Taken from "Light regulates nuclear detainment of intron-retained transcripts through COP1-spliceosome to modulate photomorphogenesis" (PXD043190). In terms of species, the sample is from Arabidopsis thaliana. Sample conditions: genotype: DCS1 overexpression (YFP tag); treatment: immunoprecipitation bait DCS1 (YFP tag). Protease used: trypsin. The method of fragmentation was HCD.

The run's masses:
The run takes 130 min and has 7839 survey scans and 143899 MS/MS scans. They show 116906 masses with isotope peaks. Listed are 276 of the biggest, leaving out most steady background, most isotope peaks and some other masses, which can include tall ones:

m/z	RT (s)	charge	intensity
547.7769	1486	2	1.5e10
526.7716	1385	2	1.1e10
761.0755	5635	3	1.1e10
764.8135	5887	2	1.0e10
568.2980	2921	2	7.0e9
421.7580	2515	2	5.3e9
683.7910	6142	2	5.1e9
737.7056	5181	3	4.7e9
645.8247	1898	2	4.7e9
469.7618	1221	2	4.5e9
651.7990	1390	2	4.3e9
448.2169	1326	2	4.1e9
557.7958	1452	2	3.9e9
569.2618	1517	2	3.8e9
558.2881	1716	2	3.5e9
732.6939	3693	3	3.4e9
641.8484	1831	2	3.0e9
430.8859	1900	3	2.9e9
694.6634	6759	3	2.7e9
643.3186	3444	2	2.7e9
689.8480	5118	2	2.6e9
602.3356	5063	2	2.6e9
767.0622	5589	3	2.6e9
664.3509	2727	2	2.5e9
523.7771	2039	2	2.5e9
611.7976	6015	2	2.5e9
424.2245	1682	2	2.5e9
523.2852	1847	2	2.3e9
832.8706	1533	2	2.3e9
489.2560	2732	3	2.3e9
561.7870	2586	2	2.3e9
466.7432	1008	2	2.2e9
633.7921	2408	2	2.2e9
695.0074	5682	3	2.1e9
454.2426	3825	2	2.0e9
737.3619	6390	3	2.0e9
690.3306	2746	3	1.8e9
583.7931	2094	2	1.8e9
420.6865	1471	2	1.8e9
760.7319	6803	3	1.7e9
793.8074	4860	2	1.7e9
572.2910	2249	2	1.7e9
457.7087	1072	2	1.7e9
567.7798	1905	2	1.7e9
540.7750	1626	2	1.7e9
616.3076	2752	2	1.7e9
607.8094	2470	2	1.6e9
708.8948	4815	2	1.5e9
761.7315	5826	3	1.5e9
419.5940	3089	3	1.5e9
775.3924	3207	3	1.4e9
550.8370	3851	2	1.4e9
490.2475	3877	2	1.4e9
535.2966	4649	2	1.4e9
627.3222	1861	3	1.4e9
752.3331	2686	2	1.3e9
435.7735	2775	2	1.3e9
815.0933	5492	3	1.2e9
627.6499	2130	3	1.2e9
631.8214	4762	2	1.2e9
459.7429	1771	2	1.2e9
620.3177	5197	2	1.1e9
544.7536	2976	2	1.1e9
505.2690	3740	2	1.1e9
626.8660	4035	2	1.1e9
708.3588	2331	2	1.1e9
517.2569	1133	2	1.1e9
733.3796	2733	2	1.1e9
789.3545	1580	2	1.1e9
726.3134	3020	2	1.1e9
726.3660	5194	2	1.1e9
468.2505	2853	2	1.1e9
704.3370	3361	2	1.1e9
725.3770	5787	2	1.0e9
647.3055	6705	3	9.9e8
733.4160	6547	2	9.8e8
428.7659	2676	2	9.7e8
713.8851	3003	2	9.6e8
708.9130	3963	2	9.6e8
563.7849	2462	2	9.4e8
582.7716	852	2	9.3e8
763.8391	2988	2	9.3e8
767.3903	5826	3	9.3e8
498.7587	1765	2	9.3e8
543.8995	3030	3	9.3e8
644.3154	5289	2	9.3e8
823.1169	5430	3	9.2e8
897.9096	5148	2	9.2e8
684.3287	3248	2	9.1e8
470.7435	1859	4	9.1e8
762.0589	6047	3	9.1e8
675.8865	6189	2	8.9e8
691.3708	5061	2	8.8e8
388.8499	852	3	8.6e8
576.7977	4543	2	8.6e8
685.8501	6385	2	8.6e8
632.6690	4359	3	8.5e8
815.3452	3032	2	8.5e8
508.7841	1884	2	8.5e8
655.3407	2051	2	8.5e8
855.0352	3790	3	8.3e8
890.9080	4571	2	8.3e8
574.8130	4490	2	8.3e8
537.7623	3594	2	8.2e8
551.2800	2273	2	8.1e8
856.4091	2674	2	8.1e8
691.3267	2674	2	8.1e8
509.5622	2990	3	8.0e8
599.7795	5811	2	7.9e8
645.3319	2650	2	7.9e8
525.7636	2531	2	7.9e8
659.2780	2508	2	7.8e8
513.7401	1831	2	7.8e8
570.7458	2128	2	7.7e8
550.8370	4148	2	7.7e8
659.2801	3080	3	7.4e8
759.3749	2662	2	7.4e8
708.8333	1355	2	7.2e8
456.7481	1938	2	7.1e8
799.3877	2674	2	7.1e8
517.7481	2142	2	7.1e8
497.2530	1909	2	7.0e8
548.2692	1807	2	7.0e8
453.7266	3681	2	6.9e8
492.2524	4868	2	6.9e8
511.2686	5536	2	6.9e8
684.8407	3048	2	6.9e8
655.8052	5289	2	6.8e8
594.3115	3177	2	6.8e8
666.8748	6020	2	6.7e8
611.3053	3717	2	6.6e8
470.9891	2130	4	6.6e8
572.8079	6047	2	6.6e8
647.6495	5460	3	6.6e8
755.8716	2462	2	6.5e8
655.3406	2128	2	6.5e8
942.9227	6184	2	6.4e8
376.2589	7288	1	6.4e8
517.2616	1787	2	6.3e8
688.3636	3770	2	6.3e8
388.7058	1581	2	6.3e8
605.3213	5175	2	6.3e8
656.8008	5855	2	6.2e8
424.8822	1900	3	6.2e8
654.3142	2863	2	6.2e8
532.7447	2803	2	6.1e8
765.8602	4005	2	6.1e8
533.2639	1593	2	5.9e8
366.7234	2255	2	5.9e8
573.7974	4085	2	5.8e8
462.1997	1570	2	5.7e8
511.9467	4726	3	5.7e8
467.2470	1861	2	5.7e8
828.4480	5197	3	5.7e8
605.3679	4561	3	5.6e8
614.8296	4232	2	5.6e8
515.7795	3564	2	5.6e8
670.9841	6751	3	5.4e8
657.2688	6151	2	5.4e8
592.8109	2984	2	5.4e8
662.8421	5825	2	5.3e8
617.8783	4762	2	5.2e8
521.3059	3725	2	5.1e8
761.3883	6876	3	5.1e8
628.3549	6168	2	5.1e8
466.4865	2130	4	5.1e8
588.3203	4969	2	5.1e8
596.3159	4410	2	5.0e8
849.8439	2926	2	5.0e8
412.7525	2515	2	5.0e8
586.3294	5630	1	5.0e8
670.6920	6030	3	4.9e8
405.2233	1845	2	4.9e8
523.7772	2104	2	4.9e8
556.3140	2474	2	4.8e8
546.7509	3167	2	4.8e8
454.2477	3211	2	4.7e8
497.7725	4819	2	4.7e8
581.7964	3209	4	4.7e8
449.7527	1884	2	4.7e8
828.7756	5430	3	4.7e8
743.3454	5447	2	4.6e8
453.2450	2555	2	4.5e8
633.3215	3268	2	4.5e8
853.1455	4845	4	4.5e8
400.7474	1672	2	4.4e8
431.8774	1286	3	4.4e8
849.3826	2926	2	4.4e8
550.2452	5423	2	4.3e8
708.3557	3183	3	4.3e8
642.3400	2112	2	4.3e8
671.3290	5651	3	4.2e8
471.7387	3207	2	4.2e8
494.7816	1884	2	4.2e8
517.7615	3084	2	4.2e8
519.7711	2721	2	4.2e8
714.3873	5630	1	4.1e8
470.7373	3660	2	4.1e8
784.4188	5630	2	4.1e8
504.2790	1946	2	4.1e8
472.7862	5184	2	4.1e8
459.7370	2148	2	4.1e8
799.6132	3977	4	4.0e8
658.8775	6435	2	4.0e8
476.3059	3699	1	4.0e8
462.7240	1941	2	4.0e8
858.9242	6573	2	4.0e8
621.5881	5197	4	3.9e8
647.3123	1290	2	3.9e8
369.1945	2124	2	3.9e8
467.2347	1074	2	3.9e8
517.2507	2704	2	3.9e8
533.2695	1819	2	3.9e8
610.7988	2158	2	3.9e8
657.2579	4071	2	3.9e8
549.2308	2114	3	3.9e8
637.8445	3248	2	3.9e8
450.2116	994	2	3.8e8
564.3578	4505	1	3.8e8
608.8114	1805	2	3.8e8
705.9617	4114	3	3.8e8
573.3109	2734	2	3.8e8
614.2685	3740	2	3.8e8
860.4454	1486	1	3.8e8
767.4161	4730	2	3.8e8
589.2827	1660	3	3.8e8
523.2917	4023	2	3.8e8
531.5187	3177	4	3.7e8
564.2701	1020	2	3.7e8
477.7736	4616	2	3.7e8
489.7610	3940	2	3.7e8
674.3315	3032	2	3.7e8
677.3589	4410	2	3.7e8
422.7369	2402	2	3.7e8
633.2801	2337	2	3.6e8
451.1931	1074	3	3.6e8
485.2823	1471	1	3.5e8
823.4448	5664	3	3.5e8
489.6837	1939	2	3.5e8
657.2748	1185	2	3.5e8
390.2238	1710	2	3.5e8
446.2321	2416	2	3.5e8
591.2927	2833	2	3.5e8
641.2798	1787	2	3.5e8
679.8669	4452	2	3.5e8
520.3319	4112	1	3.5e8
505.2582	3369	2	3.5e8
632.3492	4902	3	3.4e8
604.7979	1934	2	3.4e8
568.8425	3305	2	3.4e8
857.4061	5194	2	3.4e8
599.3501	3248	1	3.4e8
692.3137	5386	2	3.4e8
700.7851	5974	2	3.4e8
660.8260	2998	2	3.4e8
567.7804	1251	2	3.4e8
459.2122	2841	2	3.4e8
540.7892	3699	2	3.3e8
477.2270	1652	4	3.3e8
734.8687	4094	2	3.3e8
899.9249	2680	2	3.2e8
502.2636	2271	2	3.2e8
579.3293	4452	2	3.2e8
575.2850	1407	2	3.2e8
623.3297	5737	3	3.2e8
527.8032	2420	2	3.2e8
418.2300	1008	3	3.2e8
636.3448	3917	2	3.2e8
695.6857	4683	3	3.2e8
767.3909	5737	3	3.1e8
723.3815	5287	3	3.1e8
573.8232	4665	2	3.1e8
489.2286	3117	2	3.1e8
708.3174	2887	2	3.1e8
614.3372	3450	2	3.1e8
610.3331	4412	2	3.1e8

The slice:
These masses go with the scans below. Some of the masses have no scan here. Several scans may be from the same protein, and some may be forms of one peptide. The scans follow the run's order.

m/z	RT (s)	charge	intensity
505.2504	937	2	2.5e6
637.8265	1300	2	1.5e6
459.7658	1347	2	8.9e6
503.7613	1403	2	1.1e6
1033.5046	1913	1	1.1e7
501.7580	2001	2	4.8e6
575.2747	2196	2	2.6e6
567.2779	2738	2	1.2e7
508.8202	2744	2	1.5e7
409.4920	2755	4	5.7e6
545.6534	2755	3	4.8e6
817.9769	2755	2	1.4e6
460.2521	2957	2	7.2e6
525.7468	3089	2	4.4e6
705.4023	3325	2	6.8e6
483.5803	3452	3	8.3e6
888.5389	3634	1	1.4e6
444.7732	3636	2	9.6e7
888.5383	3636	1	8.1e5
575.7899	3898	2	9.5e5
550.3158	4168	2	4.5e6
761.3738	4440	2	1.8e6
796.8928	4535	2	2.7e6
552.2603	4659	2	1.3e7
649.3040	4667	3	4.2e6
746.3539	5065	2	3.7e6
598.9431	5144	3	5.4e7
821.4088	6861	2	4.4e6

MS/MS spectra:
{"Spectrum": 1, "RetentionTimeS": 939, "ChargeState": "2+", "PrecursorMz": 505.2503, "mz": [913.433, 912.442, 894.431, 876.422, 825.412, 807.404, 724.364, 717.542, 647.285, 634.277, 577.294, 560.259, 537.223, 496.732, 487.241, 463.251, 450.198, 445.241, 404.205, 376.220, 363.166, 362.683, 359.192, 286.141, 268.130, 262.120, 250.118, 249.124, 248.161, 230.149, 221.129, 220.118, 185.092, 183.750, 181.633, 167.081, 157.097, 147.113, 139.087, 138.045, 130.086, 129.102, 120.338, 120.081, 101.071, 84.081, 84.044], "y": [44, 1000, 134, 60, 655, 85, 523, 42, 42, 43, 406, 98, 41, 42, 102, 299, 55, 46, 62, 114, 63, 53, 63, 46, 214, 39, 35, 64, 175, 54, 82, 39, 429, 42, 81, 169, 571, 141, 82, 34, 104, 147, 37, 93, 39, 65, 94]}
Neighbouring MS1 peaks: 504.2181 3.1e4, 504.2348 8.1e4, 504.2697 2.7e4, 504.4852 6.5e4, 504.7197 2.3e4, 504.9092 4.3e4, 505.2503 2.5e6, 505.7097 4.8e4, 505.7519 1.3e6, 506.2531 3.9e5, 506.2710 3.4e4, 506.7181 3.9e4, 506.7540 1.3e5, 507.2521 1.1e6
Peak assignments: y1 at 147.113, y2 at 248.161, y3 at 376.220, y4 at 463.251, y5 at 577.294, y6 at 724.364, y6^2 at 362.683, y7 at 825.412, y8 at 912.442, b2 at 185.092, b3 at 286.141, b6 at 634.277, y1-H2O at 129.102, y1-NH3 at 130.086, y2-H2O at 230.149, y3-NH3 at 359.192, y4-H2O at 445.241, y7-H2O at 807.404, y7-H2O^2 at 404.205, y8-H2O at 894.431, b2-H2O at 167.081, b3-H2O at 268.130, a2 at 157.097, int. TF-CO at 221.129, int. TF at 249.124, int. FN at 262.120, int. TFN at 363.166, int. STFN at 450.198, immonium Q-NH3 at 84.044, immonium K-NH3 at 84.081, immonium Q at 101.071, immonium F at 120.081
Proposed peptides:
  PSTFNSQTK (prob. 0.99)
Source protein: Cysteine-rich repeat secretory protein 38 (CRRSP38, Q9LRJ9)

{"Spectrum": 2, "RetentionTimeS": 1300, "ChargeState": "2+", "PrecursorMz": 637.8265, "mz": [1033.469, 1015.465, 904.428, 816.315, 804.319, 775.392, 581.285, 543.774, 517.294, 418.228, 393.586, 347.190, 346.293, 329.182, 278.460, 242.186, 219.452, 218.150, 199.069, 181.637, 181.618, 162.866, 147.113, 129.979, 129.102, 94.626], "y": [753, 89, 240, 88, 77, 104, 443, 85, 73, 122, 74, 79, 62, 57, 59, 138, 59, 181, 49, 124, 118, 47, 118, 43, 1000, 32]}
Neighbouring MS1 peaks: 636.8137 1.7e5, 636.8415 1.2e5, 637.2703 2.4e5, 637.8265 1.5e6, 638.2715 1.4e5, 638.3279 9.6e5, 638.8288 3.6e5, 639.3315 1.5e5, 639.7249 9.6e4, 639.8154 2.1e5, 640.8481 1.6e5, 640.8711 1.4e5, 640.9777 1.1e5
Peak assignments: y1 at 147.113, y2 at 218.150, y3 at 347.190, y4 at 418.228, y5 at 517.294, y7 at 775.392, y8 at 904.428, y9 at 1033.469, y10^2 at 581.285, b2 at 242.186, y1-H2O at 129.102, y3-H2O at 329.182, y9-H2O at 1015.465
Proposed peptides:
  LKEEEEVAEAK (prob. 0.99)
Source protein: RNA-binding motif protein 25 (RBM25, Q8VY15)

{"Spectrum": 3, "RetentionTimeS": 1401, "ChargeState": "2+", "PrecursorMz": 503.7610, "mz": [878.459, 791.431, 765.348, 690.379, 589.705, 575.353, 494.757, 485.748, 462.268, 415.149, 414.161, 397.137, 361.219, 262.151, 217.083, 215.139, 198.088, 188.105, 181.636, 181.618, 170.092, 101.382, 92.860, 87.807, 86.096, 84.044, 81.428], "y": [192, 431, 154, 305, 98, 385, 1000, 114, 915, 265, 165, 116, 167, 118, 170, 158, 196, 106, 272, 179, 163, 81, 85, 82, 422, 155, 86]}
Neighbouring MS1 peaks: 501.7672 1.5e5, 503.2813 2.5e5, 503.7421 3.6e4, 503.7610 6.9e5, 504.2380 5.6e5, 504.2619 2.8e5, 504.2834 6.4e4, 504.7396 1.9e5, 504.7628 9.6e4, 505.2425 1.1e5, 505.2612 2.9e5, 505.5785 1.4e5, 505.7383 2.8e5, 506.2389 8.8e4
Peak assignments: y2 at 262.151, y3 at 361.219, y4 at 462.268, y5 at 575.353, y6 at 690.379, y7 at 791.431, y8 at 878.459, b2-H2O at 198.088, b4-H2O at 414.161, b4-NH3 at 415.149, a2 at 188.105, parent-H2O^2 at 494.757, int. IT at 215.139, int. TD at 217.083, immonium Q-NH3 at 84.044, immonium L/I at 86.096
Proposed peptides:
  QSTDITVSR (prob. 0.99)
Source protein: Pectate lyase (T26I12.20, Q9M3D5)

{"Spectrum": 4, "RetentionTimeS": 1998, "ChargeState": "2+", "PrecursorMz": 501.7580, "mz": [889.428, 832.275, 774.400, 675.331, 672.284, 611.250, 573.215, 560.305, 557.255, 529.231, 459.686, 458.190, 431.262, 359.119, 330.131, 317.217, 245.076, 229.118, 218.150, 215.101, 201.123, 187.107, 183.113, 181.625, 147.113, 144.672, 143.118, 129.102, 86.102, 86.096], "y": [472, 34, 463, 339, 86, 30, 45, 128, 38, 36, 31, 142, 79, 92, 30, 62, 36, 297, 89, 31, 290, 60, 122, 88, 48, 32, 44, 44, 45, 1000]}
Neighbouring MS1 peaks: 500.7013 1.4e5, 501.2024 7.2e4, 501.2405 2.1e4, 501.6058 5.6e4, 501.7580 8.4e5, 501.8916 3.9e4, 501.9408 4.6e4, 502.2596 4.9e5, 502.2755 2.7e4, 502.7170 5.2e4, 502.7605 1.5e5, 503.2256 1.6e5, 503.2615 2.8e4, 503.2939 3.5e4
Peak assignments: y1 at 147.113, y2 at 218.150, y3 at 317.217, y4 at 431.262, y5 at 560.305, y6 at 675.331, y7 at 774.400, y8 at 889.428, b2 at 229.118, y1-H2O at 129.102, a2 at 201.123, int. DV-CO at 187.107, int. DV at 215.101, int. DE at 245.076, int. DVD at 330.131, int. DEN at 359.119, int. VDEN at 458.190, immonium L/I at 86.096
Proposed peptides:
  IDVDENVAK (prob. 0.99)
Source protein: Large ribosomal subunit protein uL4c (RPL4, O50061)

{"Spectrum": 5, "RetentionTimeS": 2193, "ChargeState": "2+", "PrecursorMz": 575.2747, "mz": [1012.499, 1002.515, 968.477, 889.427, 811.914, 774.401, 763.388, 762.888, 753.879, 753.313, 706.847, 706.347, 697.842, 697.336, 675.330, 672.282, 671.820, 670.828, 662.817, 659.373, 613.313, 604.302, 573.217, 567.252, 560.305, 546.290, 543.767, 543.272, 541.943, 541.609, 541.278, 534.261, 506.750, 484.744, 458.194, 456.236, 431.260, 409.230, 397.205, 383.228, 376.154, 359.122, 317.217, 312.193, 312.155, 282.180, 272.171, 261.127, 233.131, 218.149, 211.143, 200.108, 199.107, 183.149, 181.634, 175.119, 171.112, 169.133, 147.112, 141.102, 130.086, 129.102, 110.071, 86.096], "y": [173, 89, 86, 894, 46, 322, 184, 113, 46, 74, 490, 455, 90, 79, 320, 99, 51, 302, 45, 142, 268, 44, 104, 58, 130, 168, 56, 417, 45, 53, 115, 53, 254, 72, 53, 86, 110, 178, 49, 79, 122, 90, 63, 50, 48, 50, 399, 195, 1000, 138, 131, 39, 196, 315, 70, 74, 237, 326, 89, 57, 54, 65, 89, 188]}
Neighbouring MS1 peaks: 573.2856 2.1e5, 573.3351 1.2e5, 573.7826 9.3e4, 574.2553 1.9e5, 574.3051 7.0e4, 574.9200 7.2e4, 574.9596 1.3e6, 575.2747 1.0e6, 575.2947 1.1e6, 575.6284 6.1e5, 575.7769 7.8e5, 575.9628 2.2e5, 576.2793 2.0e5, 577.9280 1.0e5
Compared with scan 4, the neutral mass is about 147.03 Da heavier. Recurring here: that scan's y1, y2, y3, y4, y5, y6, y7 and y8. Moved by the same mass: that scan's b2 to 376.154 (b3 here).
Peak assignments: y1 at 147.112, y2 at 218.149, y3 at 317.217, y4 at 431.260, y5 at 560.305, y6 at 675.330, y7 at 774.401, y8 at 889.427, y9 at 1002.515, b2 at 261.127, b3 at 376.154, y1-H2O at 129.102, y1-NH3 at 130.086, y5-NH3 at 543.272, b3-CH4SO at 312.155, a2 at 233.131, int. DEN at 359.122, immonium L/I at 86.096
Proposed peptides:
  M[Oxidation]IDVDENVAK (prob. 0.99)
Source protein: Large ribosomal subunit protein uL4c (RPL4, O50061)

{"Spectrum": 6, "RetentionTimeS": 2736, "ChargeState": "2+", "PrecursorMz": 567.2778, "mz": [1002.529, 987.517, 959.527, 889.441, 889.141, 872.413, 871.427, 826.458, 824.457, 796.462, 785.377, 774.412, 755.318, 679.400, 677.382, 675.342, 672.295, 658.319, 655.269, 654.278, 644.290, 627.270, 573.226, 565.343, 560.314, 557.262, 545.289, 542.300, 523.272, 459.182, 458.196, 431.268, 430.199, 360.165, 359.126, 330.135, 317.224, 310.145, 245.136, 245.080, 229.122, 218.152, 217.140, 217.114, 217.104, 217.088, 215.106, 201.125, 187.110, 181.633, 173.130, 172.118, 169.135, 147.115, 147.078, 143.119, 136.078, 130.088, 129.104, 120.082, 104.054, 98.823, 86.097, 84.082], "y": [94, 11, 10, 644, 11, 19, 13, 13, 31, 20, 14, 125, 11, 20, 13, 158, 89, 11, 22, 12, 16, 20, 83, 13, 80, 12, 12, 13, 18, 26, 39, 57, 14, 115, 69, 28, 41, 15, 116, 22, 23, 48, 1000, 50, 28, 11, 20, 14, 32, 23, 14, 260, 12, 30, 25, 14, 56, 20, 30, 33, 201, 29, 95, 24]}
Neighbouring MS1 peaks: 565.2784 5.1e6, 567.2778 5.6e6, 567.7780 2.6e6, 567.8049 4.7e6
Relative to scan 5, the neutral mass is about 15.99 Da lighter. The peaks in common include that scan's y2, y3, y4, y5, y6, y7, y8 and y9. Moved by the same mass: scan 5's b2 to 245.136, b3 to 360.165.
Peak assignments: y1 at 147.115, y2 at 218.152, y3 at 317.224, y4 at 431.268, y5 at 560.314, y6 at 675.342, y7 at 774.412, y8 at 889.441, y9 at 1002.529, b2 at 245.136, b3 at 360.165, y1-H2O at 129.104, y1-NH3 at 130.088, y2-NH3 at 201.125, y5-H2O at 542.300, y6-NH3 at 658.319, y8-H2O at 871.427, y8-NH3 at 872.413, a2 at 217.140, int. DV-CO at 187.110, int. DV at 215.106, int. ID at 229.122, int. DE at 245.080, int. DVD at 330.135, int. DEN at 359.126, int. VDEN at 458.196, int. DVDE at 459.182, immonium K-NH3 at 84.082, immonium L/I at 86.097, immonium M at 104.054
Proposed peptides:
  MIDVDENVAK (prob. 0.99)
Source protein: Large ribosomal subunit protein uL4c (RPL4, O50061)

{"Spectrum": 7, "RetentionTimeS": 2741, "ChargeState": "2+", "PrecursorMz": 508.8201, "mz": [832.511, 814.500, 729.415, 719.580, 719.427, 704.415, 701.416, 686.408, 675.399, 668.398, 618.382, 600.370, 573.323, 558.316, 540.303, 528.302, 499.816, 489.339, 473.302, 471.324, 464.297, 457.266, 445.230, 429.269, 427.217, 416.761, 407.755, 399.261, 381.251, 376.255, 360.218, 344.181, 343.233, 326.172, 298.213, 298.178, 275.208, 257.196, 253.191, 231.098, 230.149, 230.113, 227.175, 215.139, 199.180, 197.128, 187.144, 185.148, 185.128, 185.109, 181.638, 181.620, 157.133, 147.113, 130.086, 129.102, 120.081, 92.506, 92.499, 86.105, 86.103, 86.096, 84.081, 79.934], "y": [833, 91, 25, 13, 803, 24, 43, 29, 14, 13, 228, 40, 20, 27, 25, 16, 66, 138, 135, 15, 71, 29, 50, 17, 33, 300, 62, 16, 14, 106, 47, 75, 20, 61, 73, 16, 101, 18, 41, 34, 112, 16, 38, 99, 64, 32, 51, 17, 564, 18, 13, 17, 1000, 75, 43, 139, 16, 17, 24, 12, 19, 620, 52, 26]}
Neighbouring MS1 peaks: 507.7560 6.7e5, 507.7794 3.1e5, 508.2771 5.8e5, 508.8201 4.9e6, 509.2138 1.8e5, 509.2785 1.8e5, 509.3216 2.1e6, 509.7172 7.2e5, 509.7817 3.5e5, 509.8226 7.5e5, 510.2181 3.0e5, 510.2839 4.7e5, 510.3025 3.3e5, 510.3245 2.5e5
Peak assignments: y1 at 147.113, y2 at 275.208, y3 at 376.255, y4 at 489.339, y5 at 618.382, y6 at 719.427, y6^2 at 360.218, y7 at 832.511, y7^2 at 416.761, y8^2 at 473.302, b2 at 185.128, b3 at 298.213, b4 at 399.261, b5 at 528.302, y1-H2O at 129.102, y1-NH3 at 130.086, y2-H2O at 257.196, y4-H2O at 471.324, y5-H2O at 600.370, y6-H2O at 701.416, y7-H2O at 814.500, y7-H2O^2 at 407.755, y8-H2O^2 at 464.297, b4-H2O at 381.251, a2 at 157.133, parent-H2O^2 at 499.816, int. LT-CO at 187.144, int. LT-H2O at 197.128, int. LL-CO at 199.180, int. LT at 215.139, int. LL at 227.175, int. TK at 230.149, int. TE at 231.098, int. LTE-H2O at 326.172, int. LTK at 343.233, int. LTE at 344.181, int. TELT at 445.230, int. LLTE at 457.266, immonium K-NH3 at 84.081, immonium L/I at 86.096
Proposed peptides:
  ALLTELTKK (prob. 0.99)
Source protein: Cysteine-rich repeat secretory protein 38 (CRRSP38, Q9LRJ9)

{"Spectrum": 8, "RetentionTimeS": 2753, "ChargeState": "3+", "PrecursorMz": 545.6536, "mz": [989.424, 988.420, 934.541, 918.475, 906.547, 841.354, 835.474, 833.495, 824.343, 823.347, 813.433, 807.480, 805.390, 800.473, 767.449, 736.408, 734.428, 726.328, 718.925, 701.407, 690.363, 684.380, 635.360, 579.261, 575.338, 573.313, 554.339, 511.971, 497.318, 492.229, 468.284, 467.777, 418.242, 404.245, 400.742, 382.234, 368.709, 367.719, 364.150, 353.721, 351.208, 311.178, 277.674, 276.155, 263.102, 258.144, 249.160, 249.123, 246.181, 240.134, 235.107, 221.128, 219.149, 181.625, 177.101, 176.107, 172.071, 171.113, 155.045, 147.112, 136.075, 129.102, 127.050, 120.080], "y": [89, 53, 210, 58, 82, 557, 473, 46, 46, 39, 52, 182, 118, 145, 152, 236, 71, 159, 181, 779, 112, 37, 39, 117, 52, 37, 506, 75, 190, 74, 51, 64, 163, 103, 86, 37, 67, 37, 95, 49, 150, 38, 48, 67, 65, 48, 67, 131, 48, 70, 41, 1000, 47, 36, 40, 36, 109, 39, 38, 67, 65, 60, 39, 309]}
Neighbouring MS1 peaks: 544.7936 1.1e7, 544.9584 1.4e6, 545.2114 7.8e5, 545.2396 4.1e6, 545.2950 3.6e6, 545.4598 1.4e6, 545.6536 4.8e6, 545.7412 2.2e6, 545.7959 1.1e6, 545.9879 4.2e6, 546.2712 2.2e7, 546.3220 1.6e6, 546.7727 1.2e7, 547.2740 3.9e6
Peak assignments: y1 at 147.112, y4 at 497.318, y4^2 at 249.160, y5 at 554.339, y5^2 at 277.674, y6 at 701.407, y6^2 at 351.208, y7 at 800.473, y7^2 at 400.742, y14^2 at 718.925, y15^2 at 767.449, y15^3 at 511.971, b8 at 736.408, b8^2 at 368.709, b9 at 835.474, b9^2 at 418.242, b10 at 934.541, b10^2 at 467.777, y1-H2O at 129.102, y6-NH3 at 684.380, a2 at 171.113, a9 at 807.480, a10 at 906.547, int. GGG at 172.071, immonium F at 120.080
Proposed peptides:
  TPLRPGGGVVFGPRPK (prob. 0.99)
Source protein: Large ribosomal subunit protein uL4c (RPL4, O50061)
Probable second peptide in the scan: TFDFSSEEK (2+), giving b2 at 249.123, y2 at 276.155, b3 at 364.150, y4 at 492.229, y5 at 579.261, y6 at 726.328, y7 at 841.354, y8 at 988.420

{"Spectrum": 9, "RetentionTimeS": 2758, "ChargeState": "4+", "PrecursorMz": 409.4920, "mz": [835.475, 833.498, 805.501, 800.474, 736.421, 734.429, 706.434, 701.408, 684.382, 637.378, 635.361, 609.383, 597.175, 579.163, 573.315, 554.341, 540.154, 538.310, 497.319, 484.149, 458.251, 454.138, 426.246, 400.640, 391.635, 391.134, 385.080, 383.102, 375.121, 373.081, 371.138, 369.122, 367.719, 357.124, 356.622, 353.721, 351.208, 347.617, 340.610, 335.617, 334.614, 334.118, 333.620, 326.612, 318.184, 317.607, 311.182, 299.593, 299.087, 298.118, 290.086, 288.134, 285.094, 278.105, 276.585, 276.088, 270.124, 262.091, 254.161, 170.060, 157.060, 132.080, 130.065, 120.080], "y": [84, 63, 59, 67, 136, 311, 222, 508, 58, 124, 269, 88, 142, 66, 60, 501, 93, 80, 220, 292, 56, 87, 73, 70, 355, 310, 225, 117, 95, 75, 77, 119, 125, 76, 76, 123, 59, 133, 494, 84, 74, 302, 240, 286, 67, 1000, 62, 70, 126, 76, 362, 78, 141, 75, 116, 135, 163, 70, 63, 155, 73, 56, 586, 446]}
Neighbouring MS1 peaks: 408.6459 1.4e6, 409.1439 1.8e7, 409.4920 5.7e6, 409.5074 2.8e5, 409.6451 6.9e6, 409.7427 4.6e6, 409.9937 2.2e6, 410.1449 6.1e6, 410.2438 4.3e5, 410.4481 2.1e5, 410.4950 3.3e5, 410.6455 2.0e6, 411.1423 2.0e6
The same neutral mass as scan 8, in a different charge state and at about the same time. Recurring here: scan 8's b9, y4, y5, y6, y6^2 and y7.
Peak assignments: y4 at 497.319, y5 at 554.341, y6 at 701.408, y6^2 at 351.208, y7 at 800.474, b9 at 835.475, y6-NH3 at 684.382, immonium F at 120.080
Proposed peptides:
  TPLRPGGGVVFGPRPK (prob. 0.90)
Source protein: Large ribosomal subunit protein uL4c (RPL4, O50061)

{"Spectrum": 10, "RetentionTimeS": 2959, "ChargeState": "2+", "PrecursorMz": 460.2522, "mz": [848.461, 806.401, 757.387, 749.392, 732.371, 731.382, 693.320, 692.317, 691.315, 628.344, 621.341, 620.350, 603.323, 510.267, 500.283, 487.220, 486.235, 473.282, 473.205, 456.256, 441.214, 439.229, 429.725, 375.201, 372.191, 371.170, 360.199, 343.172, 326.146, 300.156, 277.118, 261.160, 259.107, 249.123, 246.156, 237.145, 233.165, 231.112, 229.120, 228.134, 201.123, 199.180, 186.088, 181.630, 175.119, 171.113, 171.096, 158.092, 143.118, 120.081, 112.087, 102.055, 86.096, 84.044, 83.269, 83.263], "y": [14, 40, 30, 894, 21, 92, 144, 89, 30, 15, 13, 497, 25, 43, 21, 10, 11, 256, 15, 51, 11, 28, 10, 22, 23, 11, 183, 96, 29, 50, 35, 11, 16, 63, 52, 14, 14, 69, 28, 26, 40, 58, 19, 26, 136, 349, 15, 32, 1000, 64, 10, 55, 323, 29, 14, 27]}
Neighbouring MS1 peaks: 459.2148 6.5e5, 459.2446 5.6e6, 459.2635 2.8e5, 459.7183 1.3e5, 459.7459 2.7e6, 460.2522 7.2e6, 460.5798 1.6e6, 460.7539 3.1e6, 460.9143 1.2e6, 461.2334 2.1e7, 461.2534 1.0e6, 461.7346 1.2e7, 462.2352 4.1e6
Peak assignments: y1 at 175.119, y2 at 246.156, y3 at 360.199, y4 at 473.282, y4^2 at 237.145, y5 at 620.350, y6 at 749.392, y6^2 at 375.201, y7 at 848.461, b2 at 171.113, b3 at 300.156, y1-NH3 at 158.092, y3-NH3 at 343.172, y4-NH3 at 456.256, y5-NH3 at 603.323, y6-H2O at 731.382, y6-NH3 at 732.371, a2 at 143.118, int. NA at 186.088, int. VE-CO at 201.123, int. LN at 228.134, int. VE at 229.120, int. FL-CO at 233.165, int. EF-CO at 249.123, int. EF-H2O at 259.107, int. FL at 261.160, int. EF at 277.118, immonium E-H2O at 84.044, immonium L/I at 86.096, immonium E at 102.055, immonium R-NH3 at 112.087, immonium F at 120.081
Proposed peptides:
  AVEFLNAR (prob. 0.99)
Source protein: Large ribosomal subunit protein uL4c (RPL4, O50061)

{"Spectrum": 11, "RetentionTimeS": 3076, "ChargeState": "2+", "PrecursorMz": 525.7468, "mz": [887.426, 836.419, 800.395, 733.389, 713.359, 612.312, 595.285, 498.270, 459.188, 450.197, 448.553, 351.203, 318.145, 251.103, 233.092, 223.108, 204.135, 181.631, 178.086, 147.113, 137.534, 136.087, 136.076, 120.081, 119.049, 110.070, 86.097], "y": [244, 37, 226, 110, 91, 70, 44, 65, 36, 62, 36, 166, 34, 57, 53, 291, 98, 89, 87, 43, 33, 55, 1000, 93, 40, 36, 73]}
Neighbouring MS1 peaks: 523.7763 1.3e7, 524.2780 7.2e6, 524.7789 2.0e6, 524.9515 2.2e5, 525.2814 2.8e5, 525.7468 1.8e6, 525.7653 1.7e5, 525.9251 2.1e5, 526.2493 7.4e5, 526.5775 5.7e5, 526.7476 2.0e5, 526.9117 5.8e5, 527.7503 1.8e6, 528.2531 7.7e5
Peak assignments: y1 at 147.113, y2 at 204.135, y3 at 351.203, y4 at 498.270, y5 at 612.312, y6 at 713.359, y7 at 800.395, y8 at 887.426, b2 at 251.103, y5-NH3 at 595.285, b2-H2O at 233.092, a2 at 223.108, int. STNF at 450.197, immonium F at 120.081, immonium Y at 136.076
Proposed peptides:
  YSSTNFFGK (prob. 0.99)
Source protein: Cysteine-rich repeat secretory protein 38 (CRRSP38, Q9LRJ9)

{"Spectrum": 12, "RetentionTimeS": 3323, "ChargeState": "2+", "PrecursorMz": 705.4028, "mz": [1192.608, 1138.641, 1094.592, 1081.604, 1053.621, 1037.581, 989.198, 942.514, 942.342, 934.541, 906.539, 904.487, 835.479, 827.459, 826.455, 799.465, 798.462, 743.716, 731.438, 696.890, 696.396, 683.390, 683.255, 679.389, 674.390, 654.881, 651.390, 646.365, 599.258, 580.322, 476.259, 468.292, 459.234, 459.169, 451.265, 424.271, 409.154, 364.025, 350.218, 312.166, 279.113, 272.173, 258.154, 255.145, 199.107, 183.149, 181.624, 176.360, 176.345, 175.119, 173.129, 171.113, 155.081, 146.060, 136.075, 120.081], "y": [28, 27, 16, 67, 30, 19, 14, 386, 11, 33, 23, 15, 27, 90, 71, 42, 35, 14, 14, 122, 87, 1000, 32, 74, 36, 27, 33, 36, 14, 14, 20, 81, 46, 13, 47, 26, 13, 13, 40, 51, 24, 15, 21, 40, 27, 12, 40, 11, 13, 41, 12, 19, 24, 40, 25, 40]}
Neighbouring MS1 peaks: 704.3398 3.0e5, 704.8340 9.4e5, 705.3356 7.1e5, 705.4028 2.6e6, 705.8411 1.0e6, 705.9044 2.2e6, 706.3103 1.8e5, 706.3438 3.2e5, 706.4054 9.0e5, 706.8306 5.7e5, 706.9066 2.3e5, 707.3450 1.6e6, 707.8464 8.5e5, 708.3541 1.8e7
Relative to scan 9, this peptide measures about 225.15 Da lighter. The peaks in common include scan 9's b9. Moved by the same mass: that scan's y4 to 272.173 (y2 here), y6 to 476.259 (y4 here).
Peak assignments: y1 at 175.119, y2 at 272.173, y4 at 476.259, y6 at 674.390, y10 at 942.514, y13^2 at 654.881, b2 at 199.107, b4 at 468.292, b7 at 679.389, b9 at 835.479, b10 at 934.541, b11 at 1081.604, b12 at 1138.641, y2-NH3 at 255.145, y3-NH3 at 312.166, y4-NH3 at 459.234, y13-NH3^2 at 646.365, b4-NH3 at 451.265, a2 at 171.113, a7 at 651.390, a11 at 1053.621, parent-H2O^2 at 696.396, parent-NH3^2 at 696.890, int. PG at 155.081, immonium F at 120.081
Proposed peptides:
  TPLRPGGGVVFGPR (prob. 0.99)
Source protein: Large ribosomal subunit protein uL4c (RPL4, O50061)

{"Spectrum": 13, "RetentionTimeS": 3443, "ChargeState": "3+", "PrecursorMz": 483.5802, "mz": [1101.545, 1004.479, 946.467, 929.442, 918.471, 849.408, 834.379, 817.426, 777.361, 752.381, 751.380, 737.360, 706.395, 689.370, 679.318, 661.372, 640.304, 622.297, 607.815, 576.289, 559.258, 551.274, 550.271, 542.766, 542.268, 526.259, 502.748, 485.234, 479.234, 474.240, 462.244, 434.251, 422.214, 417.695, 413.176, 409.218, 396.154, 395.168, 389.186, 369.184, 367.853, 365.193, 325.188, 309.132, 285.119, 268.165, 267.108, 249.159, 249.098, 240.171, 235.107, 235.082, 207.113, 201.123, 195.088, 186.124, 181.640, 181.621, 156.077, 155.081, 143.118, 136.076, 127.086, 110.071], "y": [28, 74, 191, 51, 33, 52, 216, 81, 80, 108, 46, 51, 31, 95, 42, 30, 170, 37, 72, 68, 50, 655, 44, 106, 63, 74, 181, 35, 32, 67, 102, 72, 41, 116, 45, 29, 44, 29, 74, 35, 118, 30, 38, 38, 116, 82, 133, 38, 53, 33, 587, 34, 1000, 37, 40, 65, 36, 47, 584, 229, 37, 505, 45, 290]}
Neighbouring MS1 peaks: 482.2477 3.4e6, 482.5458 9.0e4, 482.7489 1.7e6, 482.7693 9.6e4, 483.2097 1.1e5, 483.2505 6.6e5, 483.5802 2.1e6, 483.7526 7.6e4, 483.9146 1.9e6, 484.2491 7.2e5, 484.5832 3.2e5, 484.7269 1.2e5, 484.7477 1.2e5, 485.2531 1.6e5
Peak assignments: no assignments
Proposed peptides: no reliable match

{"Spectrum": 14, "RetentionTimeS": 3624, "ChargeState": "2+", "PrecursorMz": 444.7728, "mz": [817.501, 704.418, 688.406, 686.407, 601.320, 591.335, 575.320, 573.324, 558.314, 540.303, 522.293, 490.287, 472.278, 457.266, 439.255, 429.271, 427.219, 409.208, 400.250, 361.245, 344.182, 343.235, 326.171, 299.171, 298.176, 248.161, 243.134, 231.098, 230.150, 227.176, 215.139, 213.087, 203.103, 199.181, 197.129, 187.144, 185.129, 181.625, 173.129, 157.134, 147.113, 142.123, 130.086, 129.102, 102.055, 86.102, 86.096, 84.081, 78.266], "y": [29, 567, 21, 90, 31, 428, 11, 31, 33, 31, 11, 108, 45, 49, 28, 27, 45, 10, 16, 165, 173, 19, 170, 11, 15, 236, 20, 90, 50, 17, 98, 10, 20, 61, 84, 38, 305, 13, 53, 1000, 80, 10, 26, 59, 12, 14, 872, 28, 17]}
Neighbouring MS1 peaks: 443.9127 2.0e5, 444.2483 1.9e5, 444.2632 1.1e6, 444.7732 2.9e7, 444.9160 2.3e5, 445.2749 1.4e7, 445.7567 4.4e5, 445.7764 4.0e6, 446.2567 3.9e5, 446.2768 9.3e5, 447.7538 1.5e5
Compared with scan 7, this peptide measures about 128.09 Da lighter. Shared peaks include that scan's b2 and y1. Moved by the same mass: that scan's y3 to 248.161 (y2 here), y4 to 361.245 (y3 here), y5 to 490.287 (y4 here), y6 to 591.335 (y5 here), y7 to 704.418 (y6 here).
Peak assignments: y1 at 147.113, y2 at 248.161, y3 at 361.245, y4 at 490.287, y5 at 591.335, y6 at 704.418, y7 at 817.501, b2 at 185.129, y1-H2O at 129.102, y1-NH3 at 130.086, y2-H2O at 230.150, y3-H2O at 343.235, y4-H2O at 472.278, y5-H2O at 573.324, y6-H2O at 686.407, y7-H2O^2 at 400.250, a2 at 157.134, int. LT-CO at 187.144, int. LT-H2O at 197.129, int. LL-CO at 199.181, int. TE-CO at 203.103, int. TE-H2O at 213.087, int. LT at 215.139, int. LL at 227.176, int. TE at 231.098, int. EL at 243.134, int. LTE-H2O at 326.171, int. LTE at 344.182, int. LLTE at 457.266, immonium K-NH3 at 84.081, immonium L/I at 86.096, immonium E at 102.055
Proposed peptides:
  ALLTELTK (prob. 0.99)
Source protein: Cysteine-rich repeat secretory protein 38 (CRRSP38, Q9LRJ9)

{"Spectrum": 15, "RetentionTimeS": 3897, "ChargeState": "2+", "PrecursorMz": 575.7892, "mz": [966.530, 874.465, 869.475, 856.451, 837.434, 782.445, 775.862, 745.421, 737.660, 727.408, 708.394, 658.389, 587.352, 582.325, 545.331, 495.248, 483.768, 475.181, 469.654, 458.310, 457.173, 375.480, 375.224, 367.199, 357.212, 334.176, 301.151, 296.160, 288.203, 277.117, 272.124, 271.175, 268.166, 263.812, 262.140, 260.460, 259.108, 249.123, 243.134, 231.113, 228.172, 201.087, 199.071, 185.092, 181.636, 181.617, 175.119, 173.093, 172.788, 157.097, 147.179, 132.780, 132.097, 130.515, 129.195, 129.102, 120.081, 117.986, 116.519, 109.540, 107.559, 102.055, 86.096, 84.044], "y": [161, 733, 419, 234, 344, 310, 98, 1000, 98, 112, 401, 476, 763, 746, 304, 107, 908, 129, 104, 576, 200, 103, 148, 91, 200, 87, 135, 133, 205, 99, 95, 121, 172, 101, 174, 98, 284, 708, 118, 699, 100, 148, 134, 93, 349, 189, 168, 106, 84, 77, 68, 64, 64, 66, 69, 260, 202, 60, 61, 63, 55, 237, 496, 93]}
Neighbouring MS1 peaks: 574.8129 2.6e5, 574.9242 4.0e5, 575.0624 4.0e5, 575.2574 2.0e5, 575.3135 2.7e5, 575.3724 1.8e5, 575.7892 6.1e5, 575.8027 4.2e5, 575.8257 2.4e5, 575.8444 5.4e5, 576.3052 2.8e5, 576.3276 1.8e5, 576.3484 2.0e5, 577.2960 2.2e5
Peak assignments: y1 at 175.119, y2 at 288.203, y4 at 458.310, y5 at 587.352, y6 at 658.389, y7 at 745.421, y8 at 874.465, b2 at 277.117, y2-NH3 at 271.175, y7-H2O at 727.408, y8-H2O at 856.451, b2-H2O at 259.108, b4-H2O at 475.181, a1 at 102.055, a2 at 249.123, int. AE-CO at 173.093, int. AE at 201.087, immonium E-H2O at 84.044, immonium L/I at 86.096, immonium F at 120.081
Proposed peptides:
  EFESAEGILR (prob. 0.99)
Source protein: RNA-binding motif protein 25 (RBM25, Q8VY15)

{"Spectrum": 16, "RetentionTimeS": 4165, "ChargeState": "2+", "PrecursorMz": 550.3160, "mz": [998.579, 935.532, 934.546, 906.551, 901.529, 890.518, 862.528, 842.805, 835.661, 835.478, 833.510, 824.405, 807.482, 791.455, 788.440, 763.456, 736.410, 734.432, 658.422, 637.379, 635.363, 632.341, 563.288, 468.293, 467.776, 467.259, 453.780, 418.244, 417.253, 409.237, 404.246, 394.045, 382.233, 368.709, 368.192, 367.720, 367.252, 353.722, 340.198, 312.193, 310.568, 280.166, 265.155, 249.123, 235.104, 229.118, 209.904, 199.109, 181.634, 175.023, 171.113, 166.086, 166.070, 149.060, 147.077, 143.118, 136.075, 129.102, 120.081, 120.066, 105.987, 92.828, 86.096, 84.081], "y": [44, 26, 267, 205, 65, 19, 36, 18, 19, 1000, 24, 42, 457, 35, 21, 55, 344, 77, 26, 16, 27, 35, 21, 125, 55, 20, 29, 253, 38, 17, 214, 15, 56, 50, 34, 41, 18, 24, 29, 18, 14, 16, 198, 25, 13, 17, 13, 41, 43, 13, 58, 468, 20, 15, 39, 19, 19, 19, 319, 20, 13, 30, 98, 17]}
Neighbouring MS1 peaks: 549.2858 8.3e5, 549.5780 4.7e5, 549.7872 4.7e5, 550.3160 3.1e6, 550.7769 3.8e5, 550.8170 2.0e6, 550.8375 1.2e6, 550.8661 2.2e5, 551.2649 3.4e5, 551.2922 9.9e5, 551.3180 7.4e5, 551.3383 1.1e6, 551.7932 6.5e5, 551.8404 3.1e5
Against scan 12, this peptide measures about 310.17 Da lighter. Recurring here: that scan's b2, b4, b9 and b10. Shifted by that mass: that scan's y4 to 166.086 (y1 here), y10 to 632.341 (y7 here).
Peak assignments: y1 at 166.086, y2 at 265.155, y7 at 632.341, y8 at 788.440, y9 at 901.529, y10 at 998.579, b2 at 199.109, b3 at 312.193, b4 at 468.293, b7^2 at 340.198, b8 at 736.410, b8^2 at 368.709, b9 at 835.478, b9^2 at 418.244, b10 at 934.546, b10^2 at 467.776, b9-H2O^2 at 409.237, a2 at 171.113, a9 at 807.482, a10 at 906.551, int. PGGGV at 368.192, int. PGGGVV at 467.259, immonium L/I at 86.096, immonium F at 120.081
Proposed peptides:
  TPLRPGGGVVF (prob. 0.99)
Source protein: Large ribosomal subunit protein uL4c (RPL4, O50061)

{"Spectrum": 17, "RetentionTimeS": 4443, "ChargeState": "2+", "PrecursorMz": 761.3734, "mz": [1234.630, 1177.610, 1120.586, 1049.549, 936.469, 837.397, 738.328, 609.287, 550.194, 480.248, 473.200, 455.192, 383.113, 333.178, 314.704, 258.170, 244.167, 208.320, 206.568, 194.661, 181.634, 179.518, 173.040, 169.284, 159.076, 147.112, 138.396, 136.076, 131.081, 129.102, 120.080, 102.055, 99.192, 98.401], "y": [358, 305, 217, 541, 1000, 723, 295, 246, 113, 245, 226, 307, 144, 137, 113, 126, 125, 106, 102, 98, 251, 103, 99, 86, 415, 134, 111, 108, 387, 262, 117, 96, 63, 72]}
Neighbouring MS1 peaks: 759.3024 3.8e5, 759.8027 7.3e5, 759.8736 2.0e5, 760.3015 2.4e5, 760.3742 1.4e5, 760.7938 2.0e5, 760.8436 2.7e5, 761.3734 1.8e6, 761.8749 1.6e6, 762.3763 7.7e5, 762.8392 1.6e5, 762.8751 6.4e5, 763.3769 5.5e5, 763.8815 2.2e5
Peak assignments: y1 at 147.112, y3 at 333.178, y4 at 480.248, y5 at 609.287, y6 at 738.328, y7 at 837.397, y8 at 936.469, y9 at 1049.549, y10 at 1120.586, y11 at 1177.610, y12 at 1234.630, b2 at 159.076, b6 at 473.200, y1-H2O at 129.102, b6-H2O at 455.192, a2 at 131.081, immonium E at 102.055, immonium F at 120.080
Proposed peptides:
  SAEGGAIVVEEFGEK (prob. 0.99)
Source protein: Large ribosomal subunit protein uL4c (RPL4, O50061)

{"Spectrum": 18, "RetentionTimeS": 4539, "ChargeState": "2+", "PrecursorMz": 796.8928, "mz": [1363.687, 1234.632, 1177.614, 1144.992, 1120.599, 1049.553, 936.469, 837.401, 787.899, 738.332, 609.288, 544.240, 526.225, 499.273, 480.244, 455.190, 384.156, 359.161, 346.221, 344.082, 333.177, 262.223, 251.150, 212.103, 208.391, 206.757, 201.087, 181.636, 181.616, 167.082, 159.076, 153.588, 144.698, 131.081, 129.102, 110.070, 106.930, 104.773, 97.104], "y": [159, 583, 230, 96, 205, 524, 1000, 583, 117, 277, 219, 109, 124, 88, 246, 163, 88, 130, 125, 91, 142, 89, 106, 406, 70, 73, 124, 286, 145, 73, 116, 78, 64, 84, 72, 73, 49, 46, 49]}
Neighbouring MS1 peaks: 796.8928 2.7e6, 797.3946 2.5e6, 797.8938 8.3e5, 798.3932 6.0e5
Compared with scan 17, the neutral mass is about 71.04 Da heavier. The peaks in common include scan 17's y5, y6, y7, y8, y9, y10, y11 and y12. Moved by the same mass: scan 17's b6 to 544.240 (b7 here).
Peak assignments: y3 at 333.177, y4 at 480.244, y5 at 609.288, y6 at 738.332, y7 at 837.401, y8 at 936.469, y9 at 1049.553, y10 at 1120.599, y11 at 1177.614, y12 at 1234.632, y13 at 1363.687, b2 at 159.076, b4 at 359.161, b7 at 544.240, y1-H2O at 129.102, b3-H2O at 212.103, b6-H2O at 455.190, b7-H2O at 526.225, a2 at 131.081, parent-H2O^2 at 787.899, int. AE at 201.087
Proposed peptides:
  ASAEGGAIVVEEFGEK (prob. 0.99)
Source protein: Large ribosomal subunit protein uL4c (RPL4, O50061)

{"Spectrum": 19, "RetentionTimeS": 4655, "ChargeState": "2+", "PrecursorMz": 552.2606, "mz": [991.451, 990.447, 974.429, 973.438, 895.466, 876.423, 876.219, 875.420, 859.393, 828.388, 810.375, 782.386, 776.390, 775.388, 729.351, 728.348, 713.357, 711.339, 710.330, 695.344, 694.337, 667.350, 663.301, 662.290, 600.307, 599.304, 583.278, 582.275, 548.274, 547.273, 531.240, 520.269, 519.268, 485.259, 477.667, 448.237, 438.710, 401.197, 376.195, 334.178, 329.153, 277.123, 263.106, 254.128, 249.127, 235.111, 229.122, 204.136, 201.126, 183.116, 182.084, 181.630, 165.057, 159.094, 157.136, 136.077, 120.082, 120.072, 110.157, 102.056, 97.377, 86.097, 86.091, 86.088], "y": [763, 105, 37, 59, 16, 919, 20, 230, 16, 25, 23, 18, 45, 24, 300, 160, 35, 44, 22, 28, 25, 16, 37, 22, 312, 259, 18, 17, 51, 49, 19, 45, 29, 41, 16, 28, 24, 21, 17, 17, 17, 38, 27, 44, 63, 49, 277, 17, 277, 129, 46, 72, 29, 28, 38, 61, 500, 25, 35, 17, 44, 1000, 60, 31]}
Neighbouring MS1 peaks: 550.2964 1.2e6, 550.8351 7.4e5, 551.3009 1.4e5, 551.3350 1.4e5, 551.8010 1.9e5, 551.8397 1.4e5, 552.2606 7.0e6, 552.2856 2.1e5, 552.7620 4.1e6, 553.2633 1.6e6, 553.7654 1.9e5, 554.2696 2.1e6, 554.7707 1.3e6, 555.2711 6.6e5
Peak assignments: y1 at 182.084, y2 at 329.153, y3 at 485.259, y4 at 599.304, y5 at 728.348, y6 at 875.420, y7 at 990.447, b2 at 229.122, b3 at 376.195, b6 at 775.388, y4-NH3 at 582.275, y5-H2O at 710.330, a2 at 201.126, int. DF-CO at 235.111, int. FE-CO at 249.127, int. DF at 263.106, int. FE at 277.123, int. FENR at 547.273, immonium L/I at 86.097, immonium E at 102.056, immonium F at 120.082, immonium Y at 136.077
Proposed peptides:
  IDFENRFY (prob. 0.99)
Source protein: Cysteine-rich repeat secretory protein 38 (CRRSP38, Q9LRJ9)

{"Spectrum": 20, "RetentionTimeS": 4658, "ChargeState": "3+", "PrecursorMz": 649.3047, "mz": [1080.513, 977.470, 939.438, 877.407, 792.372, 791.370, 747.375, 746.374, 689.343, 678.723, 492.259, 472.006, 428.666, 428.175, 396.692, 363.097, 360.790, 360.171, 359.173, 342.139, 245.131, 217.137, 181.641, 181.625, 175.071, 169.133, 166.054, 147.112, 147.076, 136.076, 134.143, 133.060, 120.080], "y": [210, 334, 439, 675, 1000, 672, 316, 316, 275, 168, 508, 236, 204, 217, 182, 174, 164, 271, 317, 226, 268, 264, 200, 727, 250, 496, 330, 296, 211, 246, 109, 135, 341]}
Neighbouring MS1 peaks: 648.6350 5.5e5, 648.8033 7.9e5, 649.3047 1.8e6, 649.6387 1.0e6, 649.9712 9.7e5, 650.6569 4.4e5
Peak assignments: no assignments
Proposed peptides: unknown

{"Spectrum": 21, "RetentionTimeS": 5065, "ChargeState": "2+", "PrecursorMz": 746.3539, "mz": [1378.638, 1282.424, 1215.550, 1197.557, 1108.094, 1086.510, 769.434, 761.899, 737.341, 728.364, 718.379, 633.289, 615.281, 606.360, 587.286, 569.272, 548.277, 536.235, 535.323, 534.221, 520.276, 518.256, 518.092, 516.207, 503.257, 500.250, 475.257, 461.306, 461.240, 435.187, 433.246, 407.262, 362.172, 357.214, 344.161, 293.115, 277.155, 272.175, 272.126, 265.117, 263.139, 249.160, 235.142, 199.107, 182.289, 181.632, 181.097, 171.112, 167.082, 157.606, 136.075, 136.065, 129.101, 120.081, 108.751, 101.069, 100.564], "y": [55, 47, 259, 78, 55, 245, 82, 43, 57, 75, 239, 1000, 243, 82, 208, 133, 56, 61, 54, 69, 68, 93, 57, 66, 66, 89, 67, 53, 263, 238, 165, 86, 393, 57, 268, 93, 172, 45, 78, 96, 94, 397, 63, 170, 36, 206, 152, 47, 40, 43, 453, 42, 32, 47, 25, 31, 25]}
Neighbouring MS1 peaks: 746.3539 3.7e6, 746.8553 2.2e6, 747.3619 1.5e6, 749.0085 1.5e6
Peak assignments: y3 at 407.262, y4 at 535.323, y5 at 606.360, y6 at 769.434, y8^2 at 500.250, y9 at 1086.510, y10 at 1215.550, y11 at 1378.638, b2 at 277.155, y1-H2O at 129.101, y10-H2O at 1197.557, a2 at 249.160, parent-H2O^2 at 737.341, immonium F at 120.081, immonium Y at 136.075
Proposed peptides:
  IYESDDYAQFLK (prob. 0.99)
Source protein: Transcription factor MAMYB (MAMYB, Q9ASQ2)

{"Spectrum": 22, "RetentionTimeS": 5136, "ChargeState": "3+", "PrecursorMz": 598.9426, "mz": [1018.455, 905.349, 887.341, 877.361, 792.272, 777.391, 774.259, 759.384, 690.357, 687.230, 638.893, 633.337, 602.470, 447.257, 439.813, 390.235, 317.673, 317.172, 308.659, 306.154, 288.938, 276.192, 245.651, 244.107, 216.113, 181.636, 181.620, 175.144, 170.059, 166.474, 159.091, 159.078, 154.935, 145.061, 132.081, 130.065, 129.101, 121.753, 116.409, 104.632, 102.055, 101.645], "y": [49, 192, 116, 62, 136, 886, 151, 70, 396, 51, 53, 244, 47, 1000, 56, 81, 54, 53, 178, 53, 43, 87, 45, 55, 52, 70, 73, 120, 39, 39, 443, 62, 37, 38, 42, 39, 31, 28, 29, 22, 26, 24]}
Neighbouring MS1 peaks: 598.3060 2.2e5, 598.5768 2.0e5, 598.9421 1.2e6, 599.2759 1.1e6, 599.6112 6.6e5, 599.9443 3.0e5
Peak assignments: no assignments
Proposed peptides: none found

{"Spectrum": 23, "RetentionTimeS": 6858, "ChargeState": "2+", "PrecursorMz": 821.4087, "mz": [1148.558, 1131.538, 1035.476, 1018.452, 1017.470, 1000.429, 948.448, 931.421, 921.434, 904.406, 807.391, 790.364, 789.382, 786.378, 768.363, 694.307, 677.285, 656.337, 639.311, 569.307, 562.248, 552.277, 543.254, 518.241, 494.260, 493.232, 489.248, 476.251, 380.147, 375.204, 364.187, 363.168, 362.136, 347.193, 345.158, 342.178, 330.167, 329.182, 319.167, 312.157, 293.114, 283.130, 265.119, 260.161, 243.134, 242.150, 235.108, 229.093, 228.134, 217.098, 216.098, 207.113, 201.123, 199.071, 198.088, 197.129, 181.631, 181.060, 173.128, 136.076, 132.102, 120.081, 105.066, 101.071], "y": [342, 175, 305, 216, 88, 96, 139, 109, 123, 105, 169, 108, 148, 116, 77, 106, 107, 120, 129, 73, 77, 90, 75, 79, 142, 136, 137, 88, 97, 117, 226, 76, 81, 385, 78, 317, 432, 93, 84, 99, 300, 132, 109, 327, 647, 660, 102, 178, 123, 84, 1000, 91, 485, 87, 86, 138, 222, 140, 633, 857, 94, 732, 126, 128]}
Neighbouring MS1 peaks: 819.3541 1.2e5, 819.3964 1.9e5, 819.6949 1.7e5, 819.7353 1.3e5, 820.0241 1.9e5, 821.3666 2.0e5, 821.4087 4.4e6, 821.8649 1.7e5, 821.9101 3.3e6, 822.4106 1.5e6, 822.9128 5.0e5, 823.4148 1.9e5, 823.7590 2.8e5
Peak assignments: y1 at 132.102, y2 at 260.161, y3 at 347.193, y4 at 494.260, b2 at 201.123, b3 at 364.187, b4 at 493.232, b6 at 694.307, b7 at 807.391, b8 at 921.434, b9 at 1035.476, b10 at 1148.558, y2-H2O at 242.150, y2-NH3 at 243.134, y3-H2O at 329.182, y3-NH3 at 330.167, y4-H2O at 476.251, b5-H2O at 562.248, b6-NH3 at 677.285, b7-H2O at 789.382, b7-NH3 at 790.364, b8-NH3 at 904.406, b9-H2O at 1017.470, b9-NH3 at 1018.452, b10-NH3 at 1131.538, a2 at 173.128, int. SQ-H2O at 198.088, int. FS-CO at 207.113, int. SQ at 216.098, int. FS-H2O at 217.098, int. NL at 228.134, int. NN at 229.093, int. FS at 235.108, int. YE-CO at 265.119, int. YE at 293.114, int. NLN at 342.178, int. FSQ-H2O at 345.158, int. YES-H2O at 362.136, int. FSQ at 363.168, int. NLF at 375.204, int. YES at 380.147, int. NNLF at 489.248, immonium Q at 101.071, immonium F at 120.081, immonium Y at 136.076
Proposed peptides:
  SLYESNLNNLFSQL (prob. 0.99)
Source protein: Cysteine-rich repeat secretory protein 38 (CRRSP38, Q9LRJ9)

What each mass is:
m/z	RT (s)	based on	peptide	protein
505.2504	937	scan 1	PSTFNSQTK	CRRSP38
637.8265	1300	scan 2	LKEEEEVAEAK	RBM25
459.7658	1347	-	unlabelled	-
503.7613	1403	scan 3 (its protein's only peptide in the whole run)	QSTDITVSR	T26I12.20 (rests on one peptide)
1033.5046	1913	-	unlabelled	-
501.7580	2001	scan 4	IDVDENVAK	RPL4
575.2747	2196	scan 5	M[Oxidation]IDVDENVAK	RPL4
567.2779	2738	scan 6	MIDVDENVAK	RPL4
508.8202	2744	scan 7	ALLTELTKK	CRRSP38
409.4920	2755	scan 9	TPLRPGGGVVFGPRPK	RPL4
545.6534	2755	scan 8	TPLRPGGGVVFGPRPK	RPL4
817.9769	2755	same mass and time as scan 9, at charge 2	TPLRPGGGVVFGPRPK	RPL4
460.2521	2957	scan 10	AVEFLNAR	RPL4
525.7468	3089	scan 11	YSSTNFFGK	CRRSP38
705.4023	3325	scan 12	TPLRPGGGVVFGPR	RPL4
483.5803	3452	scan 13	unlabelled	-
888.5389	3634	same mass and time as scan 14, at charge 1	ALLTELTK	CRRSP38
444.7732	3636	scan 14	ALLTELTK	CRRSP38
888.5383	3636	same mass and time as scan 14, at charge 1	ALLTELTK	CRRSP38
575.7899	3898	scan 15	EFESAEGILR	RBM25
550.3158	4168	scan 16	TPLRPGGGVVF	RPL4
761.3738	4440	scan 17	SAEGGAIVVEEFGEK	RPL4
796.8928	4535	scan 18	ASAEGGAIVVEEFGEK	RPL4
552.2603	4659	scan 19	IDFENRFY	CRRSP38
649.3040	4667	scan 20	unlabelled	-
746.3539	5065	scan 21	IYESDDYAQFLK	MAMYB
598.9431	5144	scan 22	unlabelled	-
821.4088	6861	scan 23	SLYESNLNNLFSQL	CRRSP38

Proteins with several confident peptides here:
- Scans 1, 7, 11, 14, 19 and 23: 6 peptides of Cysteine-rich repeat secretory protein 38 (CRRSP38, Q9LRJ9). These scans cover residues 50-63, 131-147 and 157-174 of its 252 residues.
- Scans 2 and 15: 2 peptides of RNA-binding motif protein 25 (RBM25, Q8VY15). These scans cover residues 250-259 and 554-564 of its 899 residues.
- Scans 4, 5, 6, 8, 9, 10, 12, 16, 17 and 18: 8 peptides of Large ribosomal subunit protein uL4c (RPL4, O50061). These scans cover residues 130-145, 168-183, 211-220 and 253-260 of its 282 residues.